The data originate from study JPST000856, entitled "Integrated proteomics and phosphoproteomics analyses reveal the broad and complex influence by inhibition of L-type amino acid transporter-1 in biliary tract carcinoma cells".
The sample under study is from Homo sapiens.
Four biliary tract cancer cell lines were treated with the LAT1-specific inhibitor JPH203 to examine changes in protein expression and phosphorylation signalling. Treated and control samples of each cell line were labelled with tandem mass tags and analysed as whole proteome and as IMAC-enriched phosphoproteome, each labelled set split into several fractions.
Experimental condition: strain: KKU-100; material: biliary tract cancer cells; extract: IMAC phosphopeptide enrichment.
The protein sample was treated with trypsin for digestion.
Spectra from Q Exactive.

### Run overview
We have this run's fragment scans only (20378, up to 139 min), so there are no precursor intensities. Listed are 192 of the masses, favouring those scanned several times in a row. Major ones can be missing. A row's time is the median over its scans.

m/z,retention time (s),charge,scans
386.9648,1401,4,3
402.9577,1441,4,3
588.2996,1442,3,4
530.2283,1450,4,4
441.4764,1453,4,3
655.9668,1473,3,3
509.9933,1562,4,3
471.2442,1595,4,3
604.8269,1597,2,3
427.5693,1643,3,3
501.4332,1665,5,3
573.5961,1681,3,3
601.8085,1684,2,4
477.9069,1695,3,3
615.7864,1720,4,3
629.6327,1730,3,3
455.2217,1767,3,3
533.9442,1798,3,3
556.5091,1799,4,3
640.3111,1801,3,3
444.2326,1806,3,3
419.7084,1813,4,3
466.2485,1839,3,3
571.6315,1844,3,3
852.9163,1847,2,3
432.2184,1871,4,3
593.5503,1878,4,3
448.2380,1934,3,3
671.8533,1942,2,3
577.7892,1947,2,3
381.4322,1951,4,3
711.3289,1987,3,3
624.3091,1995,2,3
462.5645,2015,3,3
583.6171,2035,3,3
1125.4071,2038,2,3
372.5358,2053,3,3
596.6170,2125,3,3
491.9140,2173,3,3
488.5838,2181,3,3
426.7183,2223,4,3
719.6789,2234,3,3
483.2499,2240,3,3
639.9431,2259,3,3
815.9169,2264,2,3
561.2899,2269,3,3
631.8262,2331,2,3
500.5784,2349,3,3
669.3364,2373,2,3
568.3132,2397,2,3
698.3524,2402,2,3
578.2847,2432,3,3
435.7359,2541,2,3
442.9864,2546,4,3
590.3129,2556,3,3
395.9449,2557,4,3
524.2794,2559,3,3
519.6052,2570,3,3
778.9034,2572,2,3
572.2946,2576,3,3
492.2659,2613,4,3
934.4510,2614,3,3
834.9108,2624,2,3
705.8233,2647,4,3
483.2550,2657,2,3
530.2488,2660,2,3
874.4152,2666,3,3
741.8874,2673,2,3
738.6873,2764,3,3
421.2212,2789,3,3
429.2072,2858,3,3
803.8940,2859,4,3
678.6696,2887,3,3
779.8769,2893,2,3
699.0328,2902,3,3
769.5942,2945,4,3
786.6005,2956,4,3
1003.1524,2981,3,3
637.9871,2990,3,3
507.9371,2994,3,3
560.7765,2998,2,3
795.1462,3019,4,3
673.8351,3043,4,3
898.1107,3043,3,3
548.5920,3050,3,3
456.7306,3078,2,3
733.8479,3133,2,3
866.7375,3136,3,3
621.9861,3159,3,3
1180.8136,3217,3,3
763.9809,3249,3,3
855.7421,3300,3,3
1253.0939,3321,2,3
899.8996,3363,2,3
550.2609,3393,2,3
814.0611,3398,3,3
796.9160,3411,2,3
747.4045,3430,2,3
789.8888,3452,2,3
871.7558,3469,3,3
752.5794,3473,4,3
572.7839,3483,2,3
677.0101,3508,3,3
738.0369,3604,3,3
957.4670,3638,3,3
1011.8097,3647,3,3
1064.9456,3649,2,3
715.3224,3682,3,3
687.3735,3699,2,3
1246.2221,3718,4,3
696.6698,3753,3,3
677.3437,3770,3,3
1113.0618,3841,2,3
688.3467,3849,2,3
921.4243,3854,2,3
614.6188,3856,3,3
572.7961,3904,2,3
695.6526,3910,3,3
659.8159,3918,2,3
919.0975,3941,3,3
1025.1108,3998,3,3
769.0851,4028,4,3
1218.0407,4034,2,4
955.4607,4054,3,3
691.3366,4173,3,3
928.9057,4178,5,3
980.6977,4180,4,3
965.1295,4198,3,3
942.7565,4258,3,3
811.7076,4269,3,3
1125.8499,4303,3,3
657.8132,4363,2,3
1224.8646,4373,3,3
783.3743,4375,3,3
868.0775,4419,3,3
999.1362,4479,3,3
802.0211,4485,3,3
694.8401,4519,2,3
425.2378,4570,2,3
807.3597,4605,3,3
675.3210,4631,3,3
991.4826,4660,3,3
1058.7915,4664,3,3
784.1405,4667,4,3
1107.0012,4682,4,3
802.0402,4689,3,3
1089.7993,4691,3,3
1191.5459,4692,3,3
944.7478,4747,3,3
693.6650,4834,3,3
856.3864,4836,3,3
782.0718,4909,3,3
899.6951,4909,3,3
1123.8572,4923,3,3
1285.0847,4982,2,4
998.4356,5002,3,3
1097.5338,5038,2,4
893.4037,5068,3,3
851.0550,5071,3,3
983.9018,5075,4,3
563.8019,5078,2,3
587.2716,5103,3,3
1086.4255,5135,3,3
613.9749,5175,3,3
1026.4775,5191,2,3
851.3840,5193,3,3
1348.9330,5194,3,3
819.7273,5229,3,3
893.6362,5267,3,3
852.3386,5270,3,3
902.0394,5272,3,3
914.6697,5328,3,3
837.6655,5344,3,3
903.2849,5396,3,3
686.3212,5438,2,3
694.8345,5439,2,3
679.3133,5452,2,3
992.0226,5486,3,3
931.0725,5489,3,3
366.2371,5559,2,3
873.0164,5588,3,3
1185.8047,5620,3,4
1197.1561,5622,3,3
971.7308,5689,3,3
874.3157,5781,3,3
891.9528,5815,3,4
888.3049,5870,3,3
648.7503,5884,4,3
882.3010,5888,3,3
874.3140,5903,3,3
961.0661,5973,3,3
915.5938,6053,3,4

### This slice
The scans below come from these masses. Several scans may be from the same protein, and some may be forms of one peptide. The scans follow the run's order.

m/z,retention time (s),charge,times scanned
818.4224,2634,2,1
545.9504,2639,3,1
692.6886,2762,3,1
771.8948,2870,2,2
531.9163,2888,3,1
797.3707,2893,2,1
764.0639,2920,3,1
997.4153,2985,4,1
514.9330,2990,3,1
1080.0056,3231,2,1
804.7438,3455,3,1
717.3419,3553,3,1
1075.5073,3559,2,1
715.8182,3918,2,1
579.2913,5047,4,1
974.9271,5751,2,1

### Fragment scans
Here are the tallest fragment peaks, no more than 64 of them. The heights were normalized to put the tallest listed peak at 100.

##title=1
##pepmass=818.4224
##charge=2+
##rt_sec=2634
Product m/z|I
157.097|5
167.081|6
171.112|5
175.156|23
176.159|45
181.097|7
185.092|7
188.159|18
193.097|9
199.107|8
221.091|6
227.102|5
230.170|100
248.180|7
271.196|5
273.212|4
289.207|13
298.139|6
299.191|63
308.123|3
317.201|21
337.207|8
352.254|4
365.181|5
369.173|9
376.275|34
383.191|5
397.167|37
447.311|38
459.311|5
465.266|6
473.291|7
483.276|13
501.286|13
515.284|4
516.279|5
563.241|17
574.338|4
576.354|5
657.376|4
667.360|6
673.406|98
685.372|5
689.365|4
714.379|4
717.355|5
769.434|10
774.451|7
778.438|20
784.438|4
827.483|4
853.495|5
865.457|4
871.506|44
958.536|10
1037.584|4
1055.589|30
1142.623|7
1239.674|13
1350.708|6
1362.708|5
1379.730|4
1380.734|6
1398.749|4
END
Shortlist:
1) (+229.16)-S(+79.97)PSPSPTPEAK(+229.16) 99%
Fragment ions: 157.097 is int. PS-CO | 167.081 is int. PS-H2O | 171.112 is int. PT-CO | 181.097 is int. PT-H2O | 185.092 is int. PS | 199.107 is int. PT | 227.102 is int. PE | 230.170 is cleaved tag | 298.139 is int. PEA | 369.173 is a(1) | 376.275 is y(1) | 383.191 is int. PSPT | 397.167 is b(1) | 447.311 is y(2) | 483.276 is b(3)-H3PO4 | 563.241 is b(3)-H2O | 576.354 is y(3) | 667.360 is b(5)-H3PO4 | 673.406 is y(4) | 769.434 is p-H3PO4++ | 774.451 is y(5) | 853.495 is y(6)-H2O | 865.457 is b(7)-H3PO4 | 871.506 is y(6) | 958.536 is y(7) | 1037.584 is y(8)-H2O | 1055.589 is y(8) | 1142.623 is y(9) | 1239.674 is y(10)

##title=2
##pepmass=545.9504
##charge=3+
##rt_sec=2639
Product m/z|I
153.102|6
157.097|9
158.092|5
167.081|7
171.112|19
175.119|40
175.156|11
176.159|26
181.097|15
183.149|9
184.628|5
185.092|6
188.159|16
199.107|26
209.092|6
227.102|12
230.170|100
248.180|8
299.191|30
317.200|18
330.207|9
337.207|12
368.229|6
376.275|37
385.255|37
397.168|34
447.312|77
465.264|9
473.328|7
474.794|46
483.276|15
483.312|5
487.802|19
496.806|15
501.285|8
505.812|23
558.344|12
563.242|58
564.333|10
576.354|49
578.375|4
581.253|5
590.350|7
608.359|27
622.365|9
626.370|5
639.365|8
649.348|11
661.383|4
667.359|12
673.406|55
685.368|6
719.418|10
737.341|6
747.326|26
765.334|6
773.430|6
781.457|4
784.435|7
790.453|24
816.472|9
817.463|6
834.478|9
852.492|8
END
Same neutral mass as scan 1, in a different charge state and at about the same time. Shared peaks include scan 1's b(1), y(1), y(2), y(3) and y(4).
Shortlist:
1) (+229.16)-S(+79.97)PSPSPTPEAK(+229.16) 85%
2) (+229.16)-SPS(+79.97)PSPTPEAK(+229.16) 10%
Fragment ions, assuming the first: 230.170 is cleaved tag | 337.207 is y(4)++ | 376.275 is y(1) | 397.168 is b(1) | 447.312 is y(2) | 483.276 is b(3)-H3PO4 | 558.344 is y(3)-H2O | 563.242 is b(3)-H2O | 576.354 is y(3) | 581.253 is b(3) | 667.359 is b(5)-H3PO4 | 673.406 is y(4) | 737.341 is a(5) | 747.326 is b(5)-H2O | 765.334 is b(5)

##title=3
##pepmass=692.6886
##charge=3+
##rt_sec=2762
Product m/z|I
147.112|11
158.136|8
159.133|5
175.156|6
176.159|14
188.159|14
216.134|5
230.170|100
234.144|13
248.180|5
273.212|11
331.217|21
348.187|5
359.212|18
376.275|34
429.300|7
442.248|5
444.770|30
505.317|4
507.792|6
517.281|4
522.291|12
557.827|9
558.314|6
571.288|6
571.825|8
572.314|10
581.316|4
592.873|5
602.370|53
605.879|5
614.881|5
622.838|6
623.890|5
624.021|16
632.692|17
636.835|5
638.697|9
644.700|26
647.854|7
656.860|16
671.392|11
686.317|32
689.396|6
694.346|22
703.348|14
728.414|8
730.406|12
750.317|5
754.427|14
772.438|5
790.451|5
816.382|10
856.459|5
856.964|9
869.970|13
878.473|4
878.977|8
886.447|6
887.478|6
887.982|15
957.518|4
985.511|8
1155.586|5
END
Shortlist:
1) (+229.16)-EM(+15.99)EDK(+229.16)VTS(+79.97)PEK(+229.16) 75%
2) (+229.16)-EM(+15.99)EDK(+229.16)VT(+79.97)SPEK(+229.16) 25%
Fragment ions, assuming the first: 230.170 is cleaved tag | 331.217 is a(1) | 359.212 is b(1) | 376.275 is y(1) | 442.248 is b(2)-CH4SO | 505.317 is y(2) | 571.288 is b(3)-CH4SO | 602.370 is y(3) | 614.881 is y(7)-H3PO4++ | 671.392 is y(4)-H3PO4 | 686.317 is b(4)-CH4SO | 750.317 is b(4) | 772.438 is y(5)-H3PO4

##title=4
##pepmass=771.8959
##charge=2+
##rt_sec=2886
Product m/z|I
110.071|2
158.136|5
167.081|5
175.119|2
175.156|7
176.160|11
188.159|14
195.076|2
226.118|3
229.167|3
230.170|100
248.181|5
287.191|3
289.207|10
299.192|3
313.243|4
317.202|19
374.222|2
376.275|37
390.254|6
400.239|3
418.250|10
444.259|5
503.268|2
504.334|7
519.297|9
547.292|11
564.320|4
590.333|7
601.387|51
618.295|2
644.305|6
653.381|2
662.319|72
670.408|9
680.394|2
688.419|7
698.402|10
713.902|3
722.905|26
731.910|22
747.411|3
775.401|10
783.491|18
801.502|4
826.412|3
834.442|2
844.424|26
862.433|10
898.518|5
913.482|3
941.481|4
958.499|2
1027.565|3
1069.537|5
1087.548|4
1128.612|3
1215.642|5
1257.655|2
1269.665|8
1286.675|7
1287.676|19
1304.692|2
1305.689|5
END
Shortlist:
1) (+229.16)-STEDLS(+79.97)PQK(+229.16) 99%
Fragment ions: 226.118 is int. PQ | 230.170 is cleaved tag | 289.207 is a(1) | 317.202 is b(1) | 376.275 is y(1) | 390.254 is a(2) | 400.239 is b(2)-H2O | 418.250 is b(2) | 504.334 is y(2) | 519.297 is a(3) | 547.292 is b(3) | 601.387 is y(3) | 644.305 is b(4)-H2O | 662.319 is b(4) | 670.408 is y(4)-H3PO4 | 722.905 is p-H3PO4++ | 747.411 is a(5) | 775.401 is b(5) | 783.491 is y(5)-H3PO4 | 844.424 is b(6)-H3PO4 | 898.518 is y(6)-H3PO4 | 941.481 is b(7)-H3PO4 | 1027.565 is y(7)-H3PO4 | 1069.537 is b(8)-H3PO4 | 1128.612 is y(8)-H3PO4

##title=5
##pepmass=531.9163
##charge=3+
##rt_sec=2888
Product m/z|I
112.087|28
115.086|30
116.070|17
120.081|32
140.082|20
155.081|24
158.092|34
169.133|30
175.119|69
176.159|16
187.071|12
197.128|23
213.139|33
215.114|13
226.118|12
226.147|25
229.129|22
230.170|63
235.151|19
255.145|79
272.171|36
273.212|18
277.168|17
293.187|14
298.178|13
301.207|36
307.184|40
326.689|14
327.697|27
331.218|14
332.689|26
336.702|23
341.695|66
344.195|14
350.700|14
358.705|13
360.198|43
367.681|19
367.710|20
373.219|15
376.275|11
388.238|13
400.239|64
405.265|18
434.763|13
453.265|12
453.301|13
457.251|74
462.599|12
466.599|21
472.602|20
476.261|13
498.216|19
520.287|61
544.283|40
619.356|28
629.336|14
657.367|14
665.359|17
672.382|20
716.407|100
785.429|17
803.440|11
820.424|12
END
Shortlist:
1) (+229.16)-ASS(+79.97)RS(+79.97)PVFTPR 95%
Fragment ions: 112.087 is Imm-R-NH3 | 120.081 is Imm-F | 158.092 is y(1)-NH3 | 175.119 is y(1) | 230.170 is cleaved tag | 255.145 is y(2)-NH3 | 272.171 is y(2) | 273.212 is a(1) | 301.207 is b(1) | 307.184 is b(4)-H3PO4++ | 344.195 is int. PVF | 358.705 is y(6)++ | 373.219 is y(3) | 388.238 is b(2) | 520.287 is y(4) | 619.356 is y(5) | 716.407 is y(6) | 785.429 is y(7)-H3PO4

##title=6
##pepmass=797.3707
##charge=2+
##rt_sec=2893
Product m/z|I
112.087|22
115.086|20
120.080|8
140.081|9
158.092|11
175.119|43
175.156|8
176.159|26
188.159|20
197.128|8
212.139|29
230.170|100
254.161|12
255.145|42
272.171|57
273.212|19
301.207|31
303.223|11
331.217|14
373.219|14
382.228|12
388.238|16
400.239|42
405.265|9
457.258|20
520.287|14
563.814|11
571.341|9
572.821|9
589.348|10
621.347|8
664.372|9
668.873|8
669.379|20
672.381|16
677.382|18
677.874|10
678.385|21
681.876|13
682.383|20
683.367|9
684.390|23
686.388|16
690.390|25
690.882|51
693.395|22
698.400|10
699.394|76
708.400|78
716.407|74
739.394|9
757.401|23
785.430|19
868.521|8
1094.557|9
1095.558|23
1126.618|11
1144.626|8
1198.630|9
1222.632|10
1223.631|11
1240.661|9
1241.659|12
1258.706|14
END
Same neutral mass as scan 5, in a different charge state and at about the same time. Shared peaks include that scan's b(1), b(2), y(1), y(2), y(3), y(4) and y(6).
Shortlist:
1) (+229.16)-ASS(+79.97)RS(+79.97)PVFTPR 95%
Fragment ions: 112.087 is Imm-R-NH3 | 120.080 is Imm-F | 158.092 is y(1)-NH3 | 175.119 is y(1) | 230.170 is cleaved tag | 254.161 is y(2)-H2O | 255.145 is y(2)-NH3 | 272.171 is y(2) | 273.212 is a(1) | 301.207 is b(1) | 373.219 is y(3) | 388.238 is b(2) | 457.258 is b(3)-H3PO4 | 520.287 is y(4) | 698.400 is y(6)-H2O | 716.407 is y(6) | 785.430 is y(7)-H3PO4

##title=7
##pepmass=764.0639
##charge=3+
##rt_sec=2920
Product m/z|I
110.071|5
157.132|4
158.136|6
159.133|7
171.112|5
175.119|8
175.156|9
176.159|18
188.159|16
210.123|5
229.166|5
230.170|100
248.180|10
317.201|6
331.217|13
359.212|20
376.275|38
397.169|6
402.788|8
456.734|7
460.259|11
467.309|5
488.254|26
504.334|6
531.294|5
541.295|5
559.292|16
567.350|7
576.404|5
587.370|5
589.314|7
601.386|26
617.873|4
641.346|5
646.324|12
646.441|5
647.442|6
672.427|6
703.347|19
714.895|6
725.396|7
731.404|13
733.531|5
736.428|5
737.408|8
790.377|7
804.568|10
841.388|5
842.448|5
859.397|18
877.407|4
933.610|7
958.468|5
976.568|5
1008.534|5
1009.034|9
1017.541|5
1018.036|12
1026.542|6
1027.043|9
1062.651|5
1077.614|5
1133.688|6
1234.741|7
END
Shortlist:
1) (+229.16)-EEASGSS(+79.97)VTAEEAK(+229.16)K(+229.16) 85%
2) (+229.16)-EEASGSSVT(+79.97)AEEAK(+229.16)K(+229.16) 10%
3) (+229.16)-EEASGS(+79.97)SVTAEEAK(+229.16)K(+229.16) 5%
Fragment ions, assuming the first: 230.170 is cleaved tag | 331.217 is a(1) | 359.212 is b(1) | 376.275 is y(1) | 402.788 is y(3)++ | 460.259 is a(2) | 467.309 is y(4)++ | 488.254 is b(2) | 531.294 is a(3) | 559.292 is b(3) | 567.350 is y(6)++ | 617.873 is y(7)++ | 646.324 is b(4) | 703.347 is b(5) | 731.404 is p-H3PO4+++ | 733.531 is y(2) | 790.377 is b(6) | 804.568 is y(3) | 859.397 is b(7)-H3PO4 | 933.610 is y(4) | 958.468 is b(8)-H3PO4 | 1062.651 is y(5) | 1133.688 is y(6) | 1234.741 is y(7)

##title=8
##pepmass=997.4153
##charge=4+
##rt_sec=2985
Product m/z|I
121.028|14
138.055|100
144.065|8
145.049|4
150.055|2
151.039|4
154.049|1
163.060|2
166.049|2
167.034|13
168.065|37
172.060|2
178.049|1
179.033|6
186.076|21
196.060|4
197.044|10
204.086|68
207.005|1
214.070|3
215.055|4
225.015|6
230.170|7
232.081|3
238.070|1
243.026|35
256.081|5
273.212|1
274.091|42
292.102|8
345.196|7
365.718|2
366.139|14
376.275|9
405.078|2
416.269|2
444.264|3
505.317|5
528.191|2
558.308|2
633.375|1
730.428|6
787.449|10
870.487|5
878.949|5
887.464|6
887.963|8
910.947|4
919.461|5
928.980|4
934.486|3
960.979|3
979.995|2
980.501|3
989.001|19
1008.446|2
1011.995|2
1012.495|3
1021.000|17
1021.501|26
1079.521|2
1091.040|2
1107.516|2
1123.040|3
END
Shortlist:
1) (+229.16)-DVNC(+57.02)SVM(+15.99)GPQEK(+229.16) plus an N-glycan near 2148 Da; its composition is open, taking the precursor as the M+1 isotope peak 90%
Fragment ions: 138.055 is oxonium HexNAc fragment | 144.065 is oxonium HexNAc fragment | 168.065 is oxonium HexNAc-2H2O | 186.076 is oxonium HexNAc-H2O | 204.086 is oxonium HexNAc | 230.170 is cleaved tag | 274.091 is oxonium NeuAc-H2O | 292.102 is oxonium NeuAc | 345.196 is b(1) | 365.718 is y(4)++ | 366.139 is oxonium HexHexNAc | 376.275 is y(1) | 416.269 is a(2) | 444.264 is b(2) | 505.317 is y(2) | 528.191 is oxonium Hex2HexNAc | 558.308 is b(3) | 633.375 is y(3) | 730.428 is y(4) | 787.449 is y(5) | 870.487 is y(6)-CH4SO | 919.461 is Y0++ | 934.486 is y(6) | 1021.000 is Y1++ | 1021.501 is Y1++ M+1

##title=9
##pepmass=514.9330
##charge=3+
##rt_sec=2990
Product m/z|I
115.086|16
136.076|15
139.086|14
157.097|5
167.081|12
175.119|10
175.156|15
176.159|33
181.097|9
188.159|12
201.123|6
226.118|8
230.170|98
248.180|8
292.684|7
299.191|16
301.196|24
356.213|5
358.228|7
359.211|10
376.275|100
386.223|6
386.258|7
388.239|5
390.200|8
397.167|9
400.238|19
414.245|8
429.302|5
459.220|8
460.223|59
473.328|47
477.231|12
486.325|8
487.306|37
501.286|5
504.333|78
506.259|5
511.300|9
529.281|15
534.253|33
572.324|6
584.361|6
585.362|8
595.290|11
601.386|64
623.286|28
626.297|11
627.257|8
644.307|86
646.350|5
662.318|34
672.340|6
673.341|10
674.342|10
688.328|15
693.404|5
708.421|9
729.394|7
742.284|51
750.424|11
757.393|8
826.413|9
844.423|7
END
The same neutral mass as scan 4, in a different charge state, but 2 min later. A modification may sit on another residue here, which would move the fragments between the two sites. Shared peaks include scan 4's y(1), y(2) and y(3).
Shortlist:
1) (+229.16)-S(+79.97)TEDLSPQK(+229.16) 95%
Fragment ions: 201.123 is int. LS | 226.118 is int. PQ | 230.170 is cleaved tag | 292.684 is y(3)-NH3++ | 301.196 is y(3)++ | 376.275 is y(1) | 397.167 is b(1) | 400.238 is b(2)-H3PO4 | 486.325 is y(2)-H2O | 487.306 is y(2)-NH3 | 504.333 is y(2) | 529.281 is b(3)-H3PO4 | 584.361 is y(3)-NH3 | 601.386 is y(3) | 627.257 is b(3) | 644.307 is b(4)-H3PO4 | 742.284 is b(4) | 757.393 is b(5)-H3PO4 | 844.423 is b(6)-H3PO4

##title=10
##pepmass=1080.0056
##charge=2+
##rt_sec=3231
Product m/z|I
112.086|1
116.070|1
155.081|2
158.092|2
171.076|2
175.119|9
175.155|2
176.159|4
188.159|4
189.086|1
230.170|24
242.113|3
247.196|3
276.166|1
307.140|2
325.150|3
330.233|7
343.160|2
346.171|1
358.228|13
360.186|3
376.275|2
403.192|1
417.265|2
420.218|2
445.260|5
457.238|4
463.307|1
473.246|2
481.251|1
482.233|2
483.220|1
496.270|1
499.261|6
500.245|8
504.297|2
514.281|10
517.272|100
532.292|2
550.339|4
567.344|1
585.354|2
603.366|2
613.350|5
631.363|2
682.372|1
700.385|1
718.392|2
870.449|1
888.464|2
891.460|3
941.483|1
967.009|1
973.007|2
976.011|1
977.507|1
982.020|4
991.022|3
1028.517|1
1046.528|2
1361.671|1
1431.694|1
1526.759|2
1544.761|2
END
Shortlist:
1) (+229.16)-QSSVSSTAS(+79.97)VNLGDPGSTR 65%
2) (+229.16)-QSSVSS(+79.97)TASVNLGDPGSTR 10%
3) (+229.16)-QSSVS(+79.97)STASVNLGDPGSTR 5%
4) (+229.16)-QSSVSST(+79.97)ASVNLGDPGSTR 5%
Fragment ions, assuming the first: 112.086 is Imm-R-NH3 | 155.081 is int. PG | 158.092 is y(1)-NH3 | 171.076 is int. ST-H2O | 175.119 is y(1) | 189.086 is int. ST | 230.170 is cleaved tag | 242.113 is int. PGS | 276.166 is y(2) | 330.233 is a(1) | 343.160 is int. PGST | 346.171 is y(3)-NH3 | 358.228 is b(1) | 403.192 is y(4)-NH3 | 417.265 is a(2) | 420.218 is y(4) | 445.260 is b(2) | 499.261 is y(5)-H2O | 500.245 is y(5)-NH3 | 504.297 is a(3) | 514.281 is b(3)-H2O | 517.272 is y(5) | 532.292 is b(3) | 603.366 is a(4) | 613.350 is b(4)-H2O | 631.363 is b(4) | 700.385 is b(5)-H2O | 718.392 is b(5) | 888.464 is b(7)-H2O | 977.507 is b(8) | 1046.528 is b(9)-H3PO4 | 1544.761 is b(14)-H3PO4

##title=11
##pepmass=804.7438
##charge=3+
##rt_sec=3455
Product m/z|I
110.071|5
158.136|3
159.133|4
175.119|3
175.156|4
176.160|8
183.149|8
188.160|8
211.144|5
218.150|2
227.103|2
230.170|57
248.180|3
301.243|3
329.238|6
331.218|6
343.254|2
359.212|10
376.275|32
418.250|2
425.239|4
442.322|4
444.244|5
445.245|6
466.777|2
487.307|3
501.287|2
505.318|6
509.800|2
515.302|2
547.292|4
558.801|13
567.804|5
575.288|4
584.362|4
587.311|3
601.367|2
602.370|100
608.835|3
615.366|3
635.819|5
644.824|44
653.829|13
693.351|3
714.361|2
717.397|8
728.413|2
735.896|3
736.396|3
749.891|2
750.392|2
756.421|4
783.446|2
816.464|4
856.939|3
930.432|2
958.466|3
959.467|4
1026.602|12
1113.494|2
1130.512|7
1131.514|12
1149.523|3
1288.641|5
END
Shortlist:
1) (+229.16)-ESEK(+229.16)S(+79.97)DGDPIVDPEK(+229.16) 99%
Fragment ions: 183.149 is int. PI-CO | 211.144 is int. PI | 227.103 is int. PE | 230.170 is cleaved tag | 331.218 is a(1) | 359.212 is b(1) | 376.275 is y(1) | 418.250 is a(2) | 425.239 is int. DPIV | 466.777 is b(4)++ | 487.307 is y(2)-H2O | 501.287 is b(5)-H3PO4++ | 505.318 is y(2) | 547.292 is a(3) | 558.801 is b(6)-H3PO4++ | 575.288 is b(3) | 584.362 is y(3)-H2O | 587.311 is b(7)-H3PO4++ | 602.370 is y(3) | 644.824 is b(8)-H3PO4++ | 693.351 is b(9)-H3PO4++ | 717.397 is y(4) | 749.891 is b(10)-H3PO4++ | 750.392 is b(10)-H3PO4++ M+1 | 816.464 is y(5) | 856.939 is b(12)-H3PO4++ | 1026.602 is y(7) | 1288.641 is b(8)-H3PO4

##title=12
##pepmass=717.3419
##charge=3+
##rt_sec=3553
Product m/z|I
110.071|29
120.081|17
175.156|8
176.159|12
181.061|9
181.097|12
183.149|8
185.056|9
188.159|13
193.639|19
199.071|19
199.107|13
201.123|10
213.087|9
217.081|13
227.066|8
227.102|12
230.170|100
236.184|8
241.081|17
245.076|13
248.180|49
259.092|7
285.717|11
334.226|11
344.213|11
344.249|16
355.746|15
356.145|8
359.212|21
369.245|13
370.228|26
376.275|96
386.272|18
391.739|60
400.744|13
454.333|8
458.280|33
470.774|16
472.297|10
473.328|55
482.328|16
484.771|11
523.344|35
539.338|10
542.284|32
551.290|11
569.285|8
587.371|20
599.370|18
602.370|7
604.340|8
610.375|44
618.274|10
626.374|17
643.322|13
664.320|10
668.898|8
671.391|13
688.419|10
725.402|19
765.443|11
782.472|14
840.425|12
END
Shortlist:
1) (+229.16)-RIVS(+79.97)DGEDEDDSFK(+229.16) 99%
Fragment ions: 120.081 is Imm-F | 193.639 is b(1)++ | 230.170 is cleaved tag | 334.226 is b(4)-H3PO4++ | 376.275 is y(1) | 386.272 is b(1) | 391.739 is b(5)-H3PO4++ | 482.328 is b(2)-NH3 | 484.771 is b(7)-H3PO4++ | 523.344 is y(2) | 542.284 is b(8)-H3PO4++ | 610.375 is y(3) | 664.320 is b(10)-H3PO4++ | 725.402 is y(4) | 782.472 is b(5)-H3PO4 | 840.425 is y(5)

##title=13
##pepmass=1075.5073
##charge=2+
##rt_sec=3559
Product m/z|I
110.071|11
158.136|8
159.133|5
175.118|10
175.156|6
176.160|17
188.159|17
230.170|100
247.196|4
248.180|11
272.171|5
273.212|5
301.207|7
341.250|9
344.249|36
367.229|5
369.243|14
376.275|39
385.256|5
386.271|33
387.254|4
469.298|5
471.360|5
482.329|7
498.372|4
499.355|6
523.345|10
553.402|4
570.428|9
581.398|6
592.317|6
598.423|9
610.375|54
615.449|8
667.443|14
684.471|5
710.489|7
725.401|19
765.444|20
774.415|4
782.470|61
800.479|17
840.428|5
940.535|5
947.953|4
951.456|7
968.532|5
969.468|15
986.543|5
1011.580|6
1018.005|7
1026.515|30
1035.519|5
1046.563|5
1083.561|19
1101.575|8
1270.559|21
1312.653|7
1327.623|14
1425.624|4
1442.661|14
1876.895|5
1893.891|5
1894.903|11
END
The same neutral mass as scan 12, in a different charge state and at about the same time. The peaks in common include that scan's b(1), y(1), y(2), y(3), y(4) and y(5).
Shortlist:
1) (+229.16)-RIVS(+79.97)DGEDEDDSFK(+229.16) 99%
Fragment ions: 230.170 is cleaved tag | 376.275 is y(1) | 386.271 is b(1) | 471.360 is a(2) | 482.329 is b(2)-NH3 | 499.355 is b(2) | 523.345 is y(2) | 570.428 is a(3) | 581.398 is b(3)-NH3 | 598.423 is b(3) | 610.375 is y(3) | 667.443 is b(4)-H3PO4 | 725.401 is y(4) | 782.470 is b(5)-H3PO4 | 840.428 is y(5) | 951.456 is y(6)-H2O | 968.532 is b(7)-H3PO4 | 969.468 is y(6) | 1026.515 is p-H3PO4++ | 1083.561 is b(8)-H3PO4 | 1270.559 is y(9) | 1327.623 is b(10)-H3PO4 | 1442.661 is b(11)-H3PO4

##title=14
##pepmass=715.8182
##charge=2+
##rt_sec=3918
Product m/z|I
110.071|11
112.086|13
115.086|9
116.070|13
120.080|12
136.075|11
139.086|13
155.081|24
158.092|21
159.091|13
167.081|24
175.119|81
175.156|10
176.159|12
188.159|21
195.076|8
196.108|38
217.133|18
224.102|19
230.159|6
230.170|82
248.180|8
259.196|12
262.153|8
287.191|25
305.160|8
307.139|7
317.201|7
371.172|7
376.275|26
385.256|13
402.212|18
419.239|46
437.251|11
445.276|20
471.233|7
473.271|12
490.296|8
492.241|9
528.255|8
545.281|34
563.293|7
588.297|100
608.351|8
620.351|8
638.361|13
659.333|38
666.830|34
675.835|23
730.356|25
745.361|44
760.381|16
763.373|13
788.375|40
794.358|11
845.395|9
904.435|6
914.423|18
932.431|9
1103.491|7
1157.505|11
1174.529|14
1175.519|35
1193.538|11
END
Shortlist:
1) (+229.16)-GWDAEGS(+79.97)PFR 99%
Fragment ions: 112.086 is Imm-R-NH3 | 120.080 is Imm-F | 158.092 is y(1)-NH3 | 159.091 is Imm-W | 175.119 is y(1) | 230.170 is cleaved tag | 259.196 is a(1) | 287.191 is b(1) | 305.160 is y(2)-NH3 | 402.212 is y(3)-NH3 | 419.239 is y(3) | 445.276 is a(2) | 473.271 is b(2) | 545.281 is y(5)-H3PO4 | 588.297 is b(3) | 659.333 is b(4) | 666.830 is p-H3PO4++ | 745.361 is y(7)-H3PO4 | 760.381 is a(5) | 788.375 is b(5) | 845.395 is b(6) | 914.423 is b(7)-H3PO4

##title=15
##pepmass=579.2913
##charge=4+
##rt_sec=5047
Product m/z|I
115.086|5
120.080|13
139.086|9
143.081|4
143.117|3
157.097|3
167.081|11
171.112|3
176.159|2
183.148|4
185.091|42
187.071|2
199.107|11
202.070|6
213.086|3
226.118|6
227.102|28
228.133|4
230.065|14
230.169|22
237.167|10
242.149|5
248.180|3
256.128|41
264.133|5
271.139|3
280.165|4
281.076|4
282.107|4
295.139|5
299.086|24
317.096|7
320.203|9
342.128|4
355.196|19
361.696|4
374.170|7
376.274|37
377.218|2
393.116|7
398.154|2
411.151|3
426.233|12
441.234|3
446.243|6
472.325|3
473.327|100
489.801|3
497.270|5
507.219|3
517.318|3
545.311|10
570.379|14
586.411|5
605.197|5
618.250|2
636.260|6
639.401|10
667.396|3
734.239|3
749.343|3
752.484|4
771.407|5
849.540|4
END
Shortlist:
1) (+42.01)-AAAVAAAGAGEPQS(+79.97)PDELLPK(+229.16) 90%
Fragment ions: 115.086 is int. AA-CO | 143.081 is int. AA | 143.117 is int. AV-CO | 157.097 is a(2) | 167.081 is b(2)-H2O | 171.112 is int. AV | 185.091 is b(2) | 187.071 is int. GE | 199.107 is int. EP-CO | 213.086 is int. PD | 226.118 is int. PQ | 227.102 is int. EP | 228.133 is a(3) | 230.169 is cleaved tag | 237.167 is y(2)++ | 242.149 is int. AAV | 256.128 is b(3) | 271.139 is int. AAAG | 342.128 is int. PDE | 355.196 is b(4) | 376.274 is y(1) | 393.116 is int. PQS(+79.97) | 426.233 is b(5) | 473.327 is y(2) | 497.270 is b(6) | 586.411 is y(3) | 605.197 is int. PQS(+79.97)PD | 734.239 is int. PQS(+79.97)PDE

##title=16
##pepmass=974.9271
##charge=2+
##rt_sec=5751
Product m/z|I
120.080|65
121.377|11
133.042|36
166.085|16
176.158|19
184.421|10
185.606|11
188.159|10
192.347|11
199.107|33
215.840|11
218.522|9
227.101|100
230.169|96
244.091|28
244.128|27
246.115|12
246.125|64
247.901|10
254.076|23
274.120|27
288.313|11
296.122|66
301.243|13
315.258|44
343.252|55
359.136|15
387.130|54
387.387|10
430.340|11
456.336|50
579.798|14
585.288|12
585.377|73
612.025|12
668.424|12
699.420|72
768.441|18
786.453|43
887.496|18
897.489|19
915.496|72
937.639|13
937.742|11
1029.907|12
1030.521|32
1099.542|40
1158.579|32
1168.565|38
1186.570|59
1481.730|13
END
Shortlist:
1) (+229.16)-ILENSEDS(+79.97)SPEC(+57.02)LF 50%
2) (+229.16)-ILENSEDSS(+79.97)PEC(+57.02)LF 45%
Fragment ions, assuming the first: 120.080 is Imm-F | 133.042 is Imm-C(cam) | 166.085 is y(1) | 199.107 is int. PE-CO | 227.101 is int. PE | 230.169 is cleaved tag | 244.091 is int. EN | 246.125 is int. C(+57.02)L-CO | 274.120 is int. C(+57.02)L | 315.258 is a(1) | 343.252 is b(1) | 387.130 is int. PEC(+57.02) | 456.336 is b(2) | 585.377 is b(3) | 699.420 is b(4) | 768.441 is b(5)-H2O | 786.453 is b(5) | 887.496 is a(6) | 897.489 is b(6)-H2O | 915.496 is b(6) | 1030.521 is b(7) | 1099.542 is b(8)-H3PO4 | 1186.570 is b(9)-H3PO4

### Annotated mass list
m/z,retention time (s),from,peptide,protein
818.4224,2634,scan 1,(+229.16)-S(+79.97)PSPSPTPEAK(+229.16),SMARCC2
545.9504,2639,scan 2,(+229.16)-S(+79.97)PSPSPTPEAK(+229.16) (site uncertain),SMARCC2
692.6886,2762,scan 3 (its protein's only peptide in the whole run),(+229.16)-EM(+15.99)EDK(+229.16)VTS(+79.97)PEK(+229.16) (site uncertain),ARPP19 (rests on one peptide)
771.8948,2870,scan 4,(+229.16)-STEDLS(+79.97)PQK(+229.16),ERBIN
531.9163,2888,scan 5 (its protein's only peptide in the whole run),(+229.16)-ASS(+79.97)RS(+79.97)PVFTPR,VAV2 (rests on one peptide)
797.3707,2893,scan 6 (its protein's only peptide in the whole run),(+229.16)-ASS(+79.97)RS(+79.97)PVFTPR,VAV2 (rests on one peptide)
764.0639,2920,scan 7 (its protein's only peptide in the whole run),(+229.16)-EEASGSS(+79.97)VTAEEAK(+229.16)K(+229.16) (site uncertain),XRCC5 (rests on one peptide)
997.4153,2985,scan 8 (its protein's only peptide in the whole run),"(+229.16)-DVNC(+57.02)SVM(+15.99)GPQEK(+229.16), glycosylated (about 2148 Da of glycan, composition uncertain), taking the precursor as the M+1 isotope peak",CTSC (rests on one peptide)
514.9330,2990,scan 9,(+229.16)-S(+79.97)TEDLSPQK(+229.16),ERBIN
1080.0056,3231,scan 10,(+229.16)-QSSVSSTAS(+79.97)VNLGDPGSTR (site uncertain),ERBIN
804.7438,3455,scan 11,(+229.16)-ESEK(+229.16)S(+79.97)DGDPIVDPEK(+229.16),SMARCC2
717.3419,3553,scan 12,(+229.16)-RIVS(+79.97)DGEDEDDSFK(+229.16),ERCC6L
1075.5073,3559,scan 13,(+229.16)-RIVS(+79.97)DGEDEDDSFK(+229.16),ERCC6L
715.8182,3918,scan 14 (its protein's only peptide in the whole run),(+229.16)-GWDAEGS(+79.97)PFR,NUDCD3 (rests on one peptide)
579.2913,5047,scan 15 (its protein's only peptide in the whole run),(+42.01)-AAAVAAAGAGEPQS(+79.97)PDELLPK(+229.16),TOMM22 (rests on one peptide)
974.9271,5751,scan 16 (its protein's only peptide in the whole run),(+229.16)-ILENSEDS(+79.97)SPEC(+57.02)LF (site uncertain),HELLS (rests on one peptide)

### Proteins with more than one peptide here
- Scans 1, 2 and 11: 2 peptides of SWI/SNF complex subunit SMARCC2 (SMARCC2, Q8TAQ2). These scans cover residues 302-312 and 809-823 of its 1214 residues.
- Scans 4, 9 and 10: 2 peptides of Erbin (ERBIN, Q96RT1). These scans cover residues 852-860 and 1077-1095 of its 1412 residues.